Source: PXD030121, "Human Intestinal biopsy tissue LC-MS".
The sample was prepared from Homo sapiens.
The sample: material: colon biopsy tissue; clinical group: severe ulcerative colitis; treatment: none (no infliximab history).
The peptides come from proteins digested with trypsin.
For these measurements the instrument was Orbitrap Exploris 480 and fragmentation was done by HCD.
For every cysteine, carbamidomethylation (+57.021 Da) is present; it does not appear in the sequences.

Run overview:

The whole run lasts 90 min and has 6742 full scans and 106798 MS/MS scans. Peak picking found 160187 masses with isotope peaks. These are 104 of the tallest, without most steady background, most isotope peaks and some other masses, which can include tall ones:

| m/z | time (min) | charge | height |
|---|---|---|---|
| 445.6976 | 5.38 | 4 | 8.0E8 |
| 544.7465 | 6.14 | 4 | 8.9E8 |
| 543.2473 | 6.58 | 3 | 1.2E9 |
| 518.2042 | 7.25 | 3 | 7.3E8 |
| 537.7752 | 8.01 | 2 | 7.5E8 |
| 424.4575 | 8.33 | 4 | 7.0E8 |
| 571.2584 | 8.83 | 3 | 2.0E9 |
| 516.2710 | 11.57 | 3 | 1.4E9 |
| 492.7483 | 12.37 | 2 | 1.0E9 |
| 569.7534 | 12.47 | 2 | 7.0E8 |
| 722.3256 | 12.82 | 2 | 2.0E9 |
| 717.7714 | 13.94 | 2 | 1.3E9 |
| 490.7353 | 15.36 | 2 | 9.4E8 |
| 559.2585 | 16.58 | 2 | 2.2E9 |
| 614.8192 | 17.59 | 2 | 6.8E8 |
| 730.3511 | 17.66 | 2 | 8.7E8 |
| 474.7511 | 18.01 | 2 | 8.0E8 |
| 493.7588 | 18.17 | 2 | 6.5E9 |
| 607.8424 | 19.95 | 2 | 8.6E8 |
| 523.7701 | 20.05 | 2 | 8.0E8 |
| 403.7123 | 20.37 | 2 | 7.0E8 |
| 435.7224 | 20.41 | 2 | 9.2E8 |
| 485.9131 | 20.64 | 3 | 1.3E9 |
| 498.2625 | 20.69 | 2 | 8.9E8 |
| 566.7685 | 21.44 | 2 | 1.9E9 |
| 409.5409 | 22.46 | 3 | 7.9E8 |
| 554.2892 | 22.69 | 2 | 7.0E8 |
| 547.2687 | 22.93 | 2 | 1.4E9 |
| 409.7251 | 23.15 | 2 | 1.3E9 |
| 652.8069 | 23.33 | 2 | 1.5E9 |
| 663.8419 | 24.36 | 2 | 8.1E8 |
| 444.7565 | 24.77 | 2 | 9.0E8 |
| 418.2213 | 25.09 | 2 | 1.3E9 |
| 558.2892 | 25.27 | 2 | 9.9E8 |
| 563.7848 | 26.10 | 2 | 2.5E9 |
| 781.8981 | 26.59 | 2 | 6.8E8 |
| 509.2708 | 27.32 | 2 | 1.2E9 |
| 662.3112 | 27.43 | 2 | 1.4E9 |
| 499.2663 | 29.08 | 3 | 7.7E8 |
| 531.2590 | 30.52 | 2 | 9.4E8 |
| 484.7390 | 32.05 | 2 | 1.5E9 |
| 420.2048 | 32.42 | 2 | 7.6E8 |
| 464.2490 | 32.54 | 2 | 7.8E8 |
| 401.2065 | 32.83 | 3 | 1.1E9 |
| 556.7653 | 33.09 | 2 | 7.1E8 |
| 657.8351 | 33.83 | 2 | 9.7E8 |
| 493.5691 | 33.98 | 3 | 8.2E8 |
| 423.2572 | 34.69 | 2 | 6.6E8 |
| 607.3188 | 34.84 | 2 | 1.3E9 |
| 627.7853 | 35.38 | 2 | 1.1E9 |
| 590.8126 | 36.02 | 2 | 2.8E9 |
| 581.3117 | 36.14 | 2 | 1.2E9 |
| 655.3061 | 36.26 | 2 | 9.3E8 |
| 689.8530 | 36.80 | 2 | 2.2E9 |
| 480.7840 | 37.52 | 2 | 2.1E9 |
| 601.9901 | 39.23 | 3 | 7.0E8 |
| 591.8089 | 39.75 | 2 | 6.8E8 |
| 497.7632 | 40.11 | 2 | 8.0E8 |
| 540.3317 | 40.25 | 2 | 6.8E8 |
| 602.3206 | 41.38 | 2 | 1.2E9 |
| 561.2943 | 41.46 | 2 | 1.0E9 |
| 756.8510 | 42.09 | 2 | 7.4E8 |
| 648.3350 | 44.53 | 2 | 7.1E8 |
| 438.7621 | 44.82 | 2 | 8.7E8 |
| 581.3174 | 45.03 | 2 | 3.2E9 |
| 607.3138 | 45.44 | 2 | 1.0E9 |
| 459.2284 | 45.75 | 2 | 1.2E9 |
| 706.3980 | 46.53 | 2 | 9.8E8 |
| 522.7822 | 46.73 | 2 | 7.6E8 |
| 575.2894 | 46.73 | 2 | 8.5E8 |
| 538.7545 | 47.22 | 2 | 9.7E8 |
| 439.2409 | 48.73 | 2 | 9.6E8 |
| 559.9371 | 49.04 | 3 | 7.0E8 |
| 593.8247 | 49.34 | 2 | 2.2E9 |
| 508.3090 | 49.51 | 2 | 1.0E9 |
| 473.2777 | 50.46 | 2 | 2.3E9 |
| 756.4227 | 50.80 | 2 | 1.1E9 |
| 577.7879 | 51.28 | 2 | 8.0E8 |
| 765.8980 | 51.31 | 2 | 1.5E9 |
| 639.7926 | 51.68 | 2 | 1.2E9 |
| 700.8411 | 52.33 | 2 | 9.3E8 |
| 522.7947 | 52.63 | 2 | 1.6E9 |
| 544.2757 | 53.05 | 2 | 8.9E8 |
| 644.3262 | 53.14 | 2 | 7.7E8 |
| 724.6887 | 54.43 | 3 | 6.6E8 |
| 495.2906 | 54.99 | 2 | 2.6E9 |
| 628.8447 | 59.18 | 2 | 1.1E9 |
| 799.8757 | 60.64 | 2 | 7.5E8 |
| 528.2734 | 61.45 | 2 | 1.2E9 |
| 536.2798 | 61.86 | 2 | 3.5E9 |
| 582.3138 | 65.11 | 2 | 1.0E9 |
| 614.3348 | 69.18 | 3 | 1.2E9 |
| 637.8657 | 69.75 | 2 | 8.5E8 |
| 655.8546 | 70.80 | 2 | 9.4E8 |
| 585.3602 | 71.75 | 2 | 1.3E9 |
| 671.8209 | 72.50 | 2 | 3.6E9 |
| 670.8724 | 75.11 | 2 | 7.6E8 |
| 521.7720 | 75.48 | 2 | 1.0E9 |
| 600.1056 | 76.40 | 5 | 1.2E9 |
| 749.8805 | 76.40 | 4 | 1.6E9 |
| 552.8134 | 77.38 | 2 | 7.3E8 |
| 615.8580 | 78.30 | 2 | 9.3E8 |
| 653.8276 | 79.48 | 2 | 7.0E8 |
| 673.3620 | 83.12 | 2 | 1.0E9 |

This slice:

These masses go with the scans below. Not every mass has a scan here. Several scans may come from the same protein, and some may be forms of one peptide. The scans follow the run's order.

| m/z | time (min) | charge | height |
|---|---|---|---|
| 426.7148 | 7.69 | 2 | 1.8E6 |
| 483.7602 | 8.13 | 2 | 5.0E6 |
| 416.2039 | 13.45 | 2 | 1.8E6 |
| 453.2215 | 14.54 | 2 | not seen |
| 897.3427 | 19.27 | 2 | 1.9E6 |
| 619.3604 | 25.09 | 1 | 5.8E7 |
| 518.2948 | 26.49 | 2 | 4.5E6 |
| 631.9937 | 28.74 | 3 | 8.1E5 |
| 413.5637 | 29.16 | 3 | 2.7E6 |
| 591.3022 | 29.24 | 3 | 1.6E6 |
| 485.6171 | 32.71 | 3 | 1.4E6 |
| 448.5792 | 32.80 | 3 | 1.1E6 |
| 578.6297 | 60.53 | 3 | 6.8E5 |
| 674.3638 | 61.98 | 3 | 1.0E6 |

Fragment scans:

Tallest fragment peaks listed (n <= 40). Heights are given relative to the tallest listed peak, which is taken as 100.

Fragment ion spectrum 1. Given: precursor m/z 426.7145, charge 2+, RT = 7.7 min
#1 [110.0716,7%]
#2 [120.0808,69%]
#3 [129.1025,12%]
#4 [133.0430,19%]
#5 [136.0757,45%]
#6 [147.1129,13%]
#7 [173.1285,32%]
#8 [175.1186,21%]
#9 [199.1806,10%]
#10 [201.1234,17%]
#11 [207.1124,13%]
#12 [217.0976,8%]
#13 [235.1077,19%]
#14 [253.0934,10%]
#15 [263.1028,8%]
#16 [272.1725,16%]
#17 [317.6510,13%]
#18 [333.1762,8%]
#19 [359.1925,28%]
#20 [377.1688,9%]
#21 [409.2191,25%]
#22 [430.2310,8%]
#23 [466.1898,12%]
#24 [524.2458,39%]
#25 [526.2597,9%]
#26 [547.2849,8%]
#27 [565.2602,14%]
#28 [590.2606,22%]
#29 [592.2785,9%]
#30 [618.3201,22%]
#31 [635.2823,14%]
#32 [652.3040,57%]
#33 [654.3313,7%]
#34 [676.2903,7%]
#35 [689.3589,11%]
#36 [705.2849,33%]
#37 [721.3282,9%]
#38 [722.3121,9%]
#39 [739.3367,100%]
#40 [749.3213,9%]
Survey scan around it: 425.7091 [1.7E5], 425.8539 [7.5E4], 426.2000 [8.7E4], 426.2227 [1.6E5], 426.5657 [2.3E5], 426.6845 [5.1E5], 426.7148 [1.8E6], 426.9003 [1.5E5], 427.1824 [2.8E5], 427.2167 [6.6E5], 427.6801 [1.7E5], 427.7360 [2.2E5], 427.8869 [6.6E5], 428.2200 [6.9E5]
Fragment assignments: 136.0757 immonium Y, 173.1285 a2, 175.1186 y1, 201.1234 b2, 207.1124 internal AY-CO, 235.1077 internal AY, 317.6510 y5-H2O²⁺, 409.2191 y3, 524.2458 y4, 635.2823 y5-NH3, 652.3040 y5, 721.3282 y6-H2O, 722.3121 y6-NH3, 739.3367 y6
Suggested sequence: LSQDAYR [0.99]

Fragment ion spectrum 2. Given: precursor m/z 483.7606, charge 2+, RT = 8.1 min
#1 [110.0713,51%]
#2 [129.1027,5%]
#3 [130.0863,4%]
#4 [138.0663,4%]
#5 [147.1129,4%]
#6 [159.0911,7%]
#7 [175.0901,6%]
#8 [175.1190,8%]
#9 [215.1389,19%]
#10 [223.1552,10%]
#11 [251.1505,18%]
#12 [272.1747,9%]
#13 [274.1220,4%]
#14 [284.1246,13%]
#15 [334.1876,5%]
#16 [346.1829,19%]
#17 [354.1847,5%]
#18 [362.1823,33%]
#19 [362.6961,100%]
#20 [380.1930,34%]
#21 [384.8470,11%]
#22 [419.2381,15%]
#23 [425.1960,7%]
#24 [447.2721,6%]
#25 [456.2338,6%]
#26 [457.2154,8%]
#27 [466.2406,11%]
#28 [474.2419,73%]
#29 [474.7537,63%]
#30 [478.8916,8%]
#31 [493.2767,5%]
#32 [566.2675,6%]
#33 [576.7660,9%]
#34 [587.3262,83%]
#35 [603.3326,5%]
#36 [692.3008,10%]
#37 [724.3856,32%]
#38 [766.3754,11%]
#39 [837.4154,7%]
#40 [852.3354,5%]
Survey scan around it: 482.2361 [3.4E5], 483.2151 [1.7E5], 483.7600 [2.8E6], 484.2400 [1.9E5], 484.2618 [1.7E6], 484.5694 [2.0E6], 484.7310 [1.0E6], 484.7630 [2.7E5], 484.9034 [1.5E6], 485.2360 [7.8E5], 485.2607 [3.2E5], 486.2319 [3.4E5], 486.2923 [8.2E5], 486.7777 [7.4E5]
Fragment assignments: 110.0713 immonium H, 175.1190 y1, 215.1389 a2, 223.1552 internal LH-CO, 251.1505 internal LH, 346.1829 y3, 354.1847 y6-NH3²⁺, 362.1823 b3-H2O, 362.6961 y6²⁺, 380.1930 b3, 419.2381 y7²⁺, 456.2338 y4-H2O, 457.2154 y4-NH3, 474.2419 y4, 474.7537 p-H2O²⁺, 493.2767 b4, 587.3262 y5, 724.3856 y6
Suggested sequence: ELHIQGNR [0.99]

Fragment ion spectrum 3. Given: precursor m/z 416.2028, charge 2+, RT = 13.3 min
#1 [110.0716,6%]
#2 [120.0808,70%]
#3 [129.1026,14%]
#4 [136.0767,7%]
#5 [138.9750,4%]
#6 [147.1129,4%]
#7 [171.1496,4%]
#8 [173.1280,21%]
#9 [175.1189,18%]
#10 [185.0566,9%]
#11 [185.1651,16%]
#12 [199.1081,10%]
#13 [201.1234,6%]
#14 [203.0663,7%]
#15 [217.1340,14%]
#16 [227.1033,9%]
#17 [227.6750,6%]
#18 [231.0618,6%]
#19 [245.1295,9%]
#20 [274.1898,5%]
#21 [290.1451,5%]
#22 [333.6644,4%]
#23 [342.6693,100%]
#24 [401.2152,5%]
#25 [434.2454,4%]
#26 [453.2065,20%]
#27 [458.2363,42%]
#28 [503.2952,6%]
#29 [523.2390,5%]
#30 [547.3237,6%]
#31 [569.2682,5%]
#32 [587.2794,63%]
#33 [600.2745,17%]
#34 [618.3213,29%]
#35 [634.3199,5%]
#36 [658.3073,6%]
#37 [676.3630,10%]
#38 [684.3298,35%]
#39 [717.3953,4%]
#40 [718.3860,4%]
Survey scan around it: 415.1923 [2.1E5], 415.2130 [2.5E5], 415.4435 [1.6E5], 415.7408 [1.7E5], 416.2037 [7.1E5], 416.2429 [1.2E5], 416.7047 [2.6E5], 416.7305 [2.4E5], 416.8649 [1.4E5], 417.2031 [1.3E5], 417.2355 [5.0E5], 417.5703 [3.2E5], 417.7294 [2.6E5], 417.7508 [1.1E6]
Fragment assignments: 120.0808 immonium F, 175.1189 y1, 199.1081 internal PE-CO, 217.1340 a2, 227.1033 internal PE, 245.1295 b2, 333.6644 y6-H2O²⁺, 342.6693 y6²⁺, 401.2152 y3, 458.2363 y4, 569.2682 y5-H2O, 587.2794 y5, 684.3298 y6
Suggested sequence: FPEGPER [0.99]

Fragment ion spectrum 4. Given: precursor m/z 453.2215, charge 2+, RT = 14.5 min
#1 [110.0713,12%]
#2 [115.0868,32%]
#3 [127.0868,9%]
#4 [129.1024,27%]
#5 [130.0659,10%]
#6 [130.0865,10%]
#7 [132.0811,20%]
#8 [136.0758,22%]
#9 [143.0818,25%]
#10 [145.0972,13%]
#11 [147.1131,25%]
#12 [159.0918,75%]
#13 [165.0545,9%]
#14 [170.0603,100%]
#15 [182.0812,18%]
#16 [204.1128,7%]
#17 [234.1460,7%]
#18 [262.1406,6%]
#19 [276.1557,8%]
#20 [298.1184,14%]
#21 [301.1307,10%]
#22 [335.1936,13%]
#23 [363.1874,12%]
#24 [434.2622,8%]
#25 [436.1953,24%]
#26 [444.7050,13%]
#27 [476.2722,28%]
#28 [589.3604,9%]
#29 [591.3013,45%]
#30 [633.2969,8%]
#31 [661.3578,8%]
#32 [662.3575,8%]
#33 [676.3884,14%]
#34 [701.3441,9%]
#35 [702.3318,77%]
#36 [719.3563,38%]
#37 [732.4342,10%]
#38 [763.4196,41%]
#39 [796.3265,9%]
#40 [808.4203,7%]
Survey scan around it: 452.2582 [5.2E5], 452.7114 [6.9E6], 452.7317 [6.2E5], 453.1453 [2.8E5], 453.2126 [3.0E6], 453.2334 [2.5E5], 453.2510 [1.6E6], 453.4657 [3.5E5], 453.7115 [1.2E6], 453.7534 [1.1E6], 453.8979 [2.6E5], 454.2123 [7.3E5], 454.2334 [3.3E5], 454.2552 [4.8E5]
Fragment assignments: 129.1024 y1-H2O, 130.0865 y1-NH3, 147.1131 y1, 159.0918 immonium W, 276.1557 y2, 298.1184 b2-NH3, 363.1874 y3, 444.7050 p-NH3²⁺, 476.2722 y4, 591.3013 y5, 701.3441 y6-H2O, 702.3318 y6-NH3, 719.3563 y6
Suggested sequence: WQDLSEK [0.99]

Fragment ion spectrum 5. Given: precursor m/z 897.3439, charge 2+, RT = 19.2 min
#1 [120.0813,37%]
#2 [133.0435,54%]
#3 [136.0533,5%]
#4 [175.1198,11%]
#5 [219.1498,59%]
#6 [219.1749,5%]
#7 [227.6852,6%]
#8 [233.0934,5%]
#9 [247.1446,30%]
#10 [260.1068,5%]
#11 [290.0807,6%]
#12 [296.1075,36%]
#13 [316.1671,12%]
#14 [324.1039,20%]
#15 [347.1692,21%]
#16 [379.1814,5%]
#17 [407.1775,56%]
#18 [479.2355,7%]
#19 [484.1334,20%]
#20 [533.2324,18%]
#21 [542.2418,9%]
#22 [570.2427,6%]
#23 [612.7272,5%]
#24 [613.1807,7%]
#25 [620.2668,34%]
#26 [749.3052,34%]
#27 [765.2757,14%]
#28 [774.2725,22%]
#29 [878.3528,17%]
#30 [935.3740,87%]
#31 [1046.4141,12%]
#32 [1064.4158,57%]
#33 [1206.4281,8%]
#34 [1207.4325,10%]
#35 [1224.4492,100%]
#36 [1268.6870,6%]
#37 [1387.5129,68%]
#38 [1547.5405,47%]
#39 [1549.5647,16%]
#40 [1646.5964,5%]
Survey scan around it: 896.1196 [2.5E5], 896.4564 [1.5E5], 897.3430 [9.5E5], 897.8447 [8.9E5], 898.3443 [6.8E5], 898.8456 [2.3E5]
Fragment assignments: 120.0813 immonium F, 133.0435 immonium C(cam), 175.1198 y1, 219.1498 a2, 247.1446 b2, 260.1068 internal VC, 290.0807 internal CE, 296.1075 internal CY-CO, 324.1039 internal CY, 347.1692 y3, 379.1814 a3, 407.1775 b3, 484.1334 internal CYC, 533.2324 y5, 542.2418 a4, 570.2427 b4, 612.7272 y11²⁺, 613.1807 internal CYCE, 620.2668 y6, 749.3052 y7, 765.2757 y13-H2O²⁺, 774.2725 y13²⁺, 878.3528 y8, 935.3740 y9, 1046.4141 y10-H2O, 1064.4158 y10, 1206.4281 y11-H2O, 1207.4325 y11-NH3, 1224.4492 y11, 1387.5129 y12, 1547.5405 y13
Suggested sequence: FVCYCEGEESGEGDR [0.99]

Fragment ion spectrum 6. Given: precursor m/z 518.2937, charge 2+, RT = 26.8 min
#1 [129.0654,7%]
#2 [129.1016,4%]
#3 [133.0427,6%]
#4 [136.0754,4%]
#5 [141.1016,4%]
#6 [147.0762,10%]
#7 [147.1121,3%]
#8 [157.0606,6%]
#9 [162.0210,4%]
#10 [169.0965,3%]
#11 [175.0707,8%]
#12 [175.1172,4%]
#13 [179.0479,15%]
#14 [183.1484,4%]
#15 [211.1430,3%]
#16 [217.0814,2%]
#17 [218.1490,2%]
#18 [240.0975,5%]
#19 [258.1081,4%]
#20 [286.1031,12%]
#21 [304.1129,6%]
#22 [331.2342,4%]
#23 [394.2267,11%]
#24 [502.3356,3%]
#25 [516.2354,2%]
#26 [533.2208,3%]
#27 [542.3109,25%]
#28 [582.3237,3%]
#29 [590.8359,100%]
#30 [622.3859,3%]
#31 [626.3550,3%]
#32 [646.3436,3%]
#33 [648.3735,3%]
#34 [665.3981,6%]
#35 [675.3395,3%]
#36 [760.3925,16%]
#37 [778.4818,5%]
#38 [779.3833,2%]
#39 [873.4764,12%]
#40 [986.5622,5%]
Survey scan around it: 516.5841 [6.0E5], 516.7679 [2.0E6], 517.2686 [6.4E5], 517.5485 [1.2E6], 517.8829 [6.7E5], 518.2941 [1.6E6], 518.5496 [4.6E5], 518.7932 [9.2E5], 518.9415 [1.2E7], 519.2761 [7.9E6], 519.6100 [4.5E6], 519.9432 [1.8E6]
Fragment assignments: 129.1016 y1-H2O, 136.0754 immonium Y, 147.1121 y1, 218.1490 y2, 240.0975 b2-H2O, 258.1081 b2, 331.2342 y3, 502.3356 y4, 648.3735 y5-NH3, 665.3981 y5, 778.4818 y6
Suggested sequence: EQIYK(+43.01)LAK [0.40]; or something else [0.60]

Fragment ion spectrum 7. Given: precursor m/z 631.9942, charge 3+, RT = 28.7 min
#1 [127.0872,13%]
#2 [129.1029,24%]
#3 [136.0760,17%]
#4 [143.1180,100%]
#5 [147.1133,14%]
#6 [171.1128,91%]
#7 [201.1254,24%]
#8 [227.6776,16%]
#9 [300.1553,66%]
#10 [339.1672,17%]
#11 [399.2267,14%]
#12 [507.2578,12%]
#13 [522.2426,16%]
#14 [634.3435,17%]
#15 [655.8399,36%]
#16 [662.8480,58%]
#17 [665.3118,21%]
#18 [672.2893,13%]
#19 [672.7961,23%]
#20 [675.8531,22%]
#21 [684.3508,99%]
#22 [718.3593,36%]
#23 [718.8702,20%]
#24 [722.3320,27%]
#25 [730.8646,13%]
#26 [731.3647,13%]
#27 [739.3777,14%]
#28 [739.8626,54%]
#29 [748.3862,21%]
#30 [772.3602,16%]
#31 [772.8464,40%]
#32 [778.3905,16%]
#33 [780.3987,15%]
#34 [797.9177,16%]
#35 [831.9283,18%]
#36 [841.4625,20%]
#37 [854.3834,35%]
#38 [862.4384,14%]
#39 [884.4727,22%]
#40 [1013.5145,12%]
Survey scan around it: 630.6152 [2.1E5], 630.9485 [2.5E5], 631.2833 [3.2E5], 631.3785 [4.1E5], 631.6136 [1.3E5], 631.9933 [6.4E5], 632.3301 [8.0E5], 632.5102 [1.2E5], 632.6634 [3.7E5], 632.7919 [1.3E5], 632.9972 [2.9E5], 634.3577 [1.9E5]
Fragment assignments: 129.1029 y1-H2O, 143.1180 a2, 147.1133 y1, 171.1128 b2, 201.1254 internal SL, 300.1553 b3, 399.2267 b4, 507.2578 y9²⁺, 655.8399 y12²⁺, 675.8531 y13-NH3²⁺, 684.3508 y13²⁺, 739.3777 y14-H2O²⁺, 739.8626 y14-NH3²⁺, 748.3862 y14²⁺, 780.3987 y7-NH3, 797.9177 y15²⁺, 862.4384 y16²⁺, 884.4727 y8, 1013.5145 y9
Suggested sequence: AVEVQGPSLESGDHGK(+43.01)IK [0.35]; or something else [0.65]

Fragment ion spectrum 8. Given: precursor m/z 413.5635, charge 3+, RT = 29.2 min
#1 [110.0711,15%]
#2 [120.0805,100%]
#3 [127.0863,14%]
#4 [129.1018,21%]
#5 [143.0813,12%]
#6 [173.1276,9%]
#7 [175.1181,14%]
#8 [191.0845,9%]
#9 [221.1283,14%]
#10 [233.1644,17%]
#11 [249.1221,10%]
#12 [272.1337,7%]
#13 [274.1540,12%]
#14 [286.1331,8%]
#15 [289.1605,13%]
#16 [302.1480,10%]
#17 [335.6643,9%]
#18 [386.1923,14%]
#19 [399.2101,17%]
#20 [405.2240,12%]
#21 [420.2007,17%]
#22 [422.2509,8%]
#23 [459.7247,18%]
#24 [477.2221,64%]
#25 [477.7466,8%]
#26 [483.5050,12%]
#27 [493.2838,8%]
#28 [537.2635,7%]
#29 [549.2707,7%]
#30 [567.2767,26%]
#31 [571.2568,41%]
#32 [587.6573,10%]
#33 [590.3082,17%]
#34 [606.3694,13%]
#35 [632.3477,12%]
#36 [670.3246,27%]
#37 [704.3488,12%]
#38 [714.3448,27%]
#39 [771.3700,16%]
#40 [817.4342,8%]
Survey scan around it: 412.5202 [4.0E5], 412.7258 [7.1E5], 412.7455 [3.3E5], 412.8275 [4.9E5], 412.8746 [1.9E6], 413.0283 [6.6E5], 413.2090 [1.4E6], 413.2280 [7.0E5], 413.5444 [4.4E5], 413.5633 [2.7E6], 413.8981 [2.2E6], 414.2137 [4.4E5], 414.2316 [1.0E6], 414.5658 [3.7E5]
Fragment assignments: 110.0711 immonium H, 175.1181 y1, 272.1337 y2-NH3, 289.1605 y2, 405.2240 b3-NH3, 420.2007 y3, 422.2509 b3, 477.2221 y4, 477.7466 y8²⁺, 590.3082 y5, 632.3477 b5-NH3, 704.3488 y6, 817.4342 y7
Suggested sequence: LK(+43.01)HLNLGMNR [0.70]; or (+43.01)-LKHLNLGMNR [0.15]
The peaks do not settle the modification site.

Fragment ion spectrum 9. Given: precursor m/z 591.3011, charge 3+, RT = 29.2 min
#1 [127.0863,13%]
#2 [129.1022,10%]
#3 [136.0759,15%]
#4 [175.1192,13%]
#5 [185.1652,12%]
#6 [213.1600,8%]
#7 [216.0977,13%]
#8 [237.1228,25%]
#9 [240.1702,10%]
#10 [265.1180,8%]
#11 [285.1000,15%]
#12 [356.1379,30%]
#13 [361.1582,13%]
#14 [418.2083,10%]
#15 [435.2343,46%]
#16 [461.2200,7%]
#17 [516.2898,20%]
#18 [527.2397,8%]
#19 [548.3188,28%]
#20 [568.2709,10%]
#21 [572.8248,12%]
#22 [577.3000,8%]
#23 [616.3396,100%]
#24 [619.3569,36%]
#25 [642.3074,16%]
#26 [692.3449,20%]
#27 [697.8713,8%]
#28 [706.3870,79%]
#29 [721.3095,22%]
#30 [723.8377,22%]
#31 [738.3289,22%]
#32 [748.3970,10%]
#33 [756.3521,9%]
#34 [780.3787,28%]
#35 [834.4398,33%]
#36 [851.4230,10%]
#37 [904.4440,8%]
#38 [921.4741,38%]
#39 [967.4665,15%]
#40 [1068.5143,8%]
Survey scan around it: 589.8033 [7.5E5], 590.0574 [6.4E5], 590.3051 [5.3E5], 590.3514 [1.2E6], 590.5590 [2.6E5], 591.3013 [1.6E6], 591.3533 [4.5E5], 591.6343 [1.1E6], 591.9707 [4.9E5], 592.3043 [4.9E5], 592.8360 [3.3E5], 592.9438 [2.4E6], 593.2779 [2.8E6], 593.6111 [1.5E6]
Fragment assignments: 136.0759 immonium Y, 175.1192 y1, 216.0977 internal SQ, 285.1000 b2, 356.1379 b3, 361.1582 b7-NH3²⁺, 418.2083 y3-NH3, 435.2343 y3, 461.2200 b9-NH3²⁺, 548.3188 y4, 568.2709 b11-H2O²⁺, 619.3569 y5, 706.3870 y6, 721.3095 b7-NH3, 738.3289 b7, 834.4398 y7, 851.4230 b8, 904.4440 y8-NH3, 921.4741 y8
Suggested sequence: M(+15.99)HAPGK(+43.01)GLSQSALPYR [0.80]; or MH(+15.99)APGK(+43.01)GLSQSALPYR [0.05]
The peaks do not settle the modification site.

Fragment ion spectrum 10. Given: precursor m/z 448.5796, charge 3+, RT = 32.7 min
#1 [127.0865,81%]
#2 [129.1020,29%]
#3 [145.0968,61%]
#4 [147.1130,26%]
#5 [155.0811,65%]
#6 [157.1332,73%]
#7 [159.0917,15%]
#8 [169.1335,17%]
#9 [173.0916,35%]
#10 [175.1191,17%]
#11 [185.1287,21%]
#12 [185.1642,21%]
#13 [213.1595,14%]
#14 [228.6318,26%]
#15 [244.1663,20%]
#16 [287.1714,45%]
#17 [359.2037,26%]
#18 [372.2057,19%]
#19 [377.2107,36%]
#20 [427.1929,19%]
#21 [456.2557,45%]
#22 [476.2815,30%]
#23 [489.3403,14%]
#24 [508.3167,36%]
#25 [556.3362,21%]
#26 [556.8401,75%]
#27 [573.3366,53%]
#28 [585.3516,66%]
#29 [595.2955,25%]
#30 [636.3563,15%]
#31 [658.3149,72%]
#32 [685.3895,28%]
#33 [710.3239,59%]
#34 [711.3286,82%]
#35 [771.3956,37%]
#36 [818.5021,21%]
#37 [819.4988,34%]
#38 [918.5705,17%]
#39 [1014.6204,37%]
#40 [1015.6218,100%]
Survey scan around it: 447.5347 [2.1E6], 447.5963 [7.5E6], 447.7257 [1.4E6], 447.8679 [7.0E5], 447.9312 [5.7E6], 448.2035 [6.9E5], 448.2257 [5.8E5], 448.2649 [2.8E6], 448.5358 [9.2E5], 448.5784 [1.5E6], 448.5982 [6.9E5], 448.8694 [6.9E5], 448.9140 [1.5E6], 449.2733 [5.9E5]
Fragment assignments: 175.1191 y1, 287.1714 y5²⁺, 359.2037 y3-H2O, 377.2107 y3, 476.2815 y4, 573.3366 y5, 658.3149 b6, 771.3956 b7
Suggested sequence: GTDRLDLPVTTR [0.90]

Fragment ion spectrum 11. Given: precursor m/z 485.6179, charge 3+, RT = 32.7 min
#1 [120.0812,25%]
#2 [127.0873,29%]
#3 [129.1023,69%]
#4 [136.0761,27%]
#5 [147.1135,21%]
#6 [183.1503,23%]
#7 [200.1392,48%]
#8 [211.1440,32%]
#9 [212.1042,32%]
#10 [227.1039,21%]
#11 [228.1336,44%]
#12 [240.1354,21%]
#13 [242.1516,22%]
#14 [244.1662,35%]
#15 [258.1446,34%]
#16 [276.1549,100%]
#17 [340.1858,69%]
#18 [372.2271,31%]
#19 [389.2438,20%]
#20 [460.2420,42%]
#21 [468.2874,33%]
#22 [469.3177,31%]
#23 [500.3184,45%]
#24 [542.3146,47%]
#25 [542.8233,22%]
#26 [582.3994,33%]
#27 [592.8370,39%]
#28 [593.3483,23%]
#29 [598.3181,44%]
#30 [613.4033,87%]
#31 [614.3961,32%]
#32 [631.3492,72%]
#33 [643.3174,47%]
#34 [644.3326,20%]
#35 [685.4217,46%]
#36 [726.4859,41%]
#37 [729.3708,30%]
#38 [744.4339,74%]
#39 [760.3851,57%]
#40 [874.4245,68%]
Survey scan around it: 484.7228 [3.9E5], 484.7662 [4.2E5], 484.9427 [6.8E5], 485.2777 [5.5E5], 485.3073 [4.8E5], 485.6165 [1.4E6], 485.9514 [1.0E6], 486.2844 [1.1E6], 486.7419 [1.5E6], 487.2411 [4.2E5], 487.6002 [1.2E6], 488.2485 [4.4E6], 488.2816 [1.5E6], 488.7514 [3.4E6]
Fragment assignments: 127.0873 b2-H2O²⁺, 129.1023 y1-H2O, 147.1135 y1, 242.1516 y4-NH3²⁺, 244.1662 y2, 372.2271 b3, 500.3184 y4, 542.3146 y9²⁺, 592.8370 y10²⁺, 598.3181 b5, 613.4033 y5, 726.4859 y6, 729.3708 b6
Suggested sequence: (+43.01)-VKTPEMIIQKPK [0.80]; or VK(+43.01)TPEMIIQKPK [0.05]; or something else [0.15]
The peaks do not settle the modification site.

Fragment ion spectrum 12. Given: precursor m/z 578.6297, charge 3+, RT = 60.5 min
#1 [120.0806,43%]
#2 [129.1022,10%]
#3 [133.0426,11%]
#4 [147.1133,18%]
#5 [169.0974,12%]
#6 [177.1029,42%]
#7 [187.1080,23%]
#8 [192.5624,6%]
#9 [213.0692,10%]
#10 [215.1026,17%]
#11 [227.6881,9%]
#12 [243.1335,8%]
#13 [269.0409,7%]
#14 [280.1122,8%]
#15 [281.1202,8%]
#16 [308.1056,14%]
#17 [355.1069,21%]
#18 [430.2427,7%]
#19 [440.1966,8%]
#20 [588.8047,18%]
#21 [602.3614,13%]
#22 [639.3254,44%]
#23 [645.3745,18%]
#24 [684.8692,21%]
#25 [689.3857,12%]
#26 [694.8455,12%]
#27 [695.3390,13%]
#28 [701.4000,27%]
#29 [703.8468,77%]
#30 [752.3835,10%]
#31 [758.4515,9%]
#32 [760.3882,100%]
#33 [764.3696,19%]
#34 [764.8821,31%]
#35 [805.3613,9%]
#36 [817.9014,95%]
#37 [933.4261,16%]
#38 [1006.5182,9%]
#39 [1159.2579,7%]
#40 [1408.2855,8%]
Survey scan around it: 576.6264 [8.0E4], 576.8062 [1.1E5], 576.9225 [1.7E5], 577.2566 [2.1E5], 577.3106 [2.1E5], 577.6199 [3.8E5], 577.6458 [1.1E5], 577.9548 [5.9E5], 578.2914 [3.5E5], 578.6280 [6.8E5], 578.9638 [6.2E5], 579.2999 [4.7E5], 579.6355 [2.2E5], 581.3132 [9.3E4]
Fragment assignments: 187.1080 a2, 215.1026 b2, 243.1335 internal IE, 430.2427 y4, 588.8047 y11²⁺, 639.3254 y12²⁺, 694.8455 y13-H2O²⁺, 695.3390 y13-NH3²⁺, 701.4000 y7, 703.8468 y13²⁺, 760.3882 y14²⁺, 817.9014 y15²⁺
Suggested sequence: VDIETPNLEGTLTGPR and a sodium ion in place of a proton (+21.982 Da), position not fixed by the fragments [0.40]; or something else [0.60]

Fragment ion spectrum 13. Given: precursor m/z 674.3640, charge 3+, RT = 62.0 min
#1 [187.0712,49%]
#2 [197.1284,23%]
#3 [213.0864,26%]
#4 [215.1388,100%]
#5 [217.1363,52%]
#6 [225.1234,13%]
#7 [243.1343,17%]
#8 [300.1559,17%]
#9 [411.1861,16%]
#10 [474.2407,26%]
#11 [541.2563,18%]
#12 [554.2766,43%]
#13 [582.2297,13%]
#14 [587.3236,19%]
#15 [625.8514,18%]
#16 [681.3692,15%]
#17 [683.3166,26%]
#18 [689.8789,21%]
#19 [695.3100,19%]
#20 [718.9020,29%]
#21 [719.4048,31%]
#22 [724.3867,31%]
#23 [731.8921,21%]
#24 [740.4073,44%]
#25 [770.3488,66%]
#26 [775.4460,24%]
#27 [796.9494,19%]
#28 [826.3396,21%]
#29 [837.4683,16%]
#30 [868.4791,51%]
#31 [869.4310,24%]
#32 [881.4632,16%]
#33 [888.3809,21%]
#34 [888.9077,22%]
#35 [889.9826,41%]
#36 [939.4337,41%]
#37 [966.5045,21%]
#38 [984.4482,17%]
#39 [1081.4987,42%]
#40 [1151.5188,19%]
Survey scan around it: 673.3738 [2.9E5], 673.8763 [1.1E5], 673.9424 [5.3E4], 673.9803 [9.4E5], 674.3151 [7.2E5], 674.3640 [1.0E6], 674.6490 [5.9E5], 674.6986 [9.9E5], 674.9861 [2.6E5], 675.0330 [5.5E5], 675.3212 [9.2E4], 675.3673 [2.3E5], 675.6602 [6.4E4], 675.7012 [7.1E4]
Relative to scan 2, the neutral mass is about 1054.56 Da heavier. Shared peaks include that scan's y4, y5 and y6. Moved by the same mass, divided by the ion's charge: that scan's y6²⁺ to 889.9826 (y15²⁺ here).
Fragment assignments: 187.0712 internal GE, 215.1388 a2, 225.1234 b2-H2O, 243.1343 b2, 300.1559 b3, 411.1861 b4-H2O, 474.2407 y4, 587.3236 y5, 625.8514 y10²⁺, 681.3692 y11-NH3²⁺, 689.8789 y11²⁺, 724.3867 y6, 731.8921 y12-NH3²⁺, 740.4073 y12²⁺, 796.9494 y13²⁺, 837.4683 y7, 881.4632 y15-NH3²⁺, 889.9826 y15²⁺, 966.5045 y8
Suggested sequence: EIGELTQLK(+43.01)ELHIQGNR [0.85]; or something else [0.15]

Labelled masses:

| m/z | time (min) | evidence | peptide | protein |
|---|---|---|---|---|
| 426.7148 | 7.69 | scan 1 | LSQDAYR | NCF1B (or a close relative) |
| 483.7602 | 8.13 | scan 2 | ELHIQGNR | RSU1 |
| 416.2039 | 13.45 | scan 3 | FPEGPER | ARHGEF2 (or a close relative) |
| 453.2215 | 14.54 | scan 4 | WQDLSEK | NCF1B (or a close relative) |
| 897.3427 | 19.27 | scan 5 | FVCYCEGEESGEGDR | PAXX |
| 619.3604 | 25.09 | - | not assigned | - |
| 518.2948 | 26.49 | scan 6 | EQIYK(+43.01)LAK (only a guess) | RPS13, if the peptide is right |
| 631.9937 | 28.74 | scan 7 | AVEVQGPSLESGDHGK(+43.01)IK (only a guess) | AHNAK, if the peptide is right |
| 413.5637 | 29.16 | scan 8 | LK(+43.01)HLNLGMNR (site uncertain) | RSU1 |
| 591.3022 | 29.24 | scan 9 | M(+15.99)HAPGK(+43.01)GLSQSALPYR (site uncertain) | RPS13 |
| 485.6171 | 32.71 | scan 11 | (+43.01)-VKTPEMIIQKPK (site uncertain) | AHNAK |
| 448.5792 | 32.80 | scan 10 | GTDRLDLPVTTR | ARHGEF2 |
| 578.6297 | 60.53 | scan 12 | VDIETPNLEGTLTGPR + a sodium ion in place of a proton (+21.982 Da) (site open) (only a guess) | AHNAK, if the peptide is right |
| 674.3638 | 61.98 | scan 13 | EIGELTQLK(+43.01)ELHIQGNR | RSU1 |

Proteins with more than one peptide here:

- Scans 1 and 4: 2 peptides of Putative neutrophil cytosol factor 1B (NCF1B, A6NI72). These scans cover residues 33-39 and 320-326 of its 391 residues. Each could also come from a close relative.
- Scans 2, 8 and 13: 3 peptides of Ras suppressor protein 1 (RSU1, Q15404). These scans cover residues 88-97 and 175-191 of its 277 residues.
- Scans 3 and 10: 2 peptides of Rho guanine nucleotide exchange factor 2 (ARHGEF2, Q92974). These scans cover residues 767-773 and 905-916 of its 986 residues. 1 of the peptides could also come from a close relative.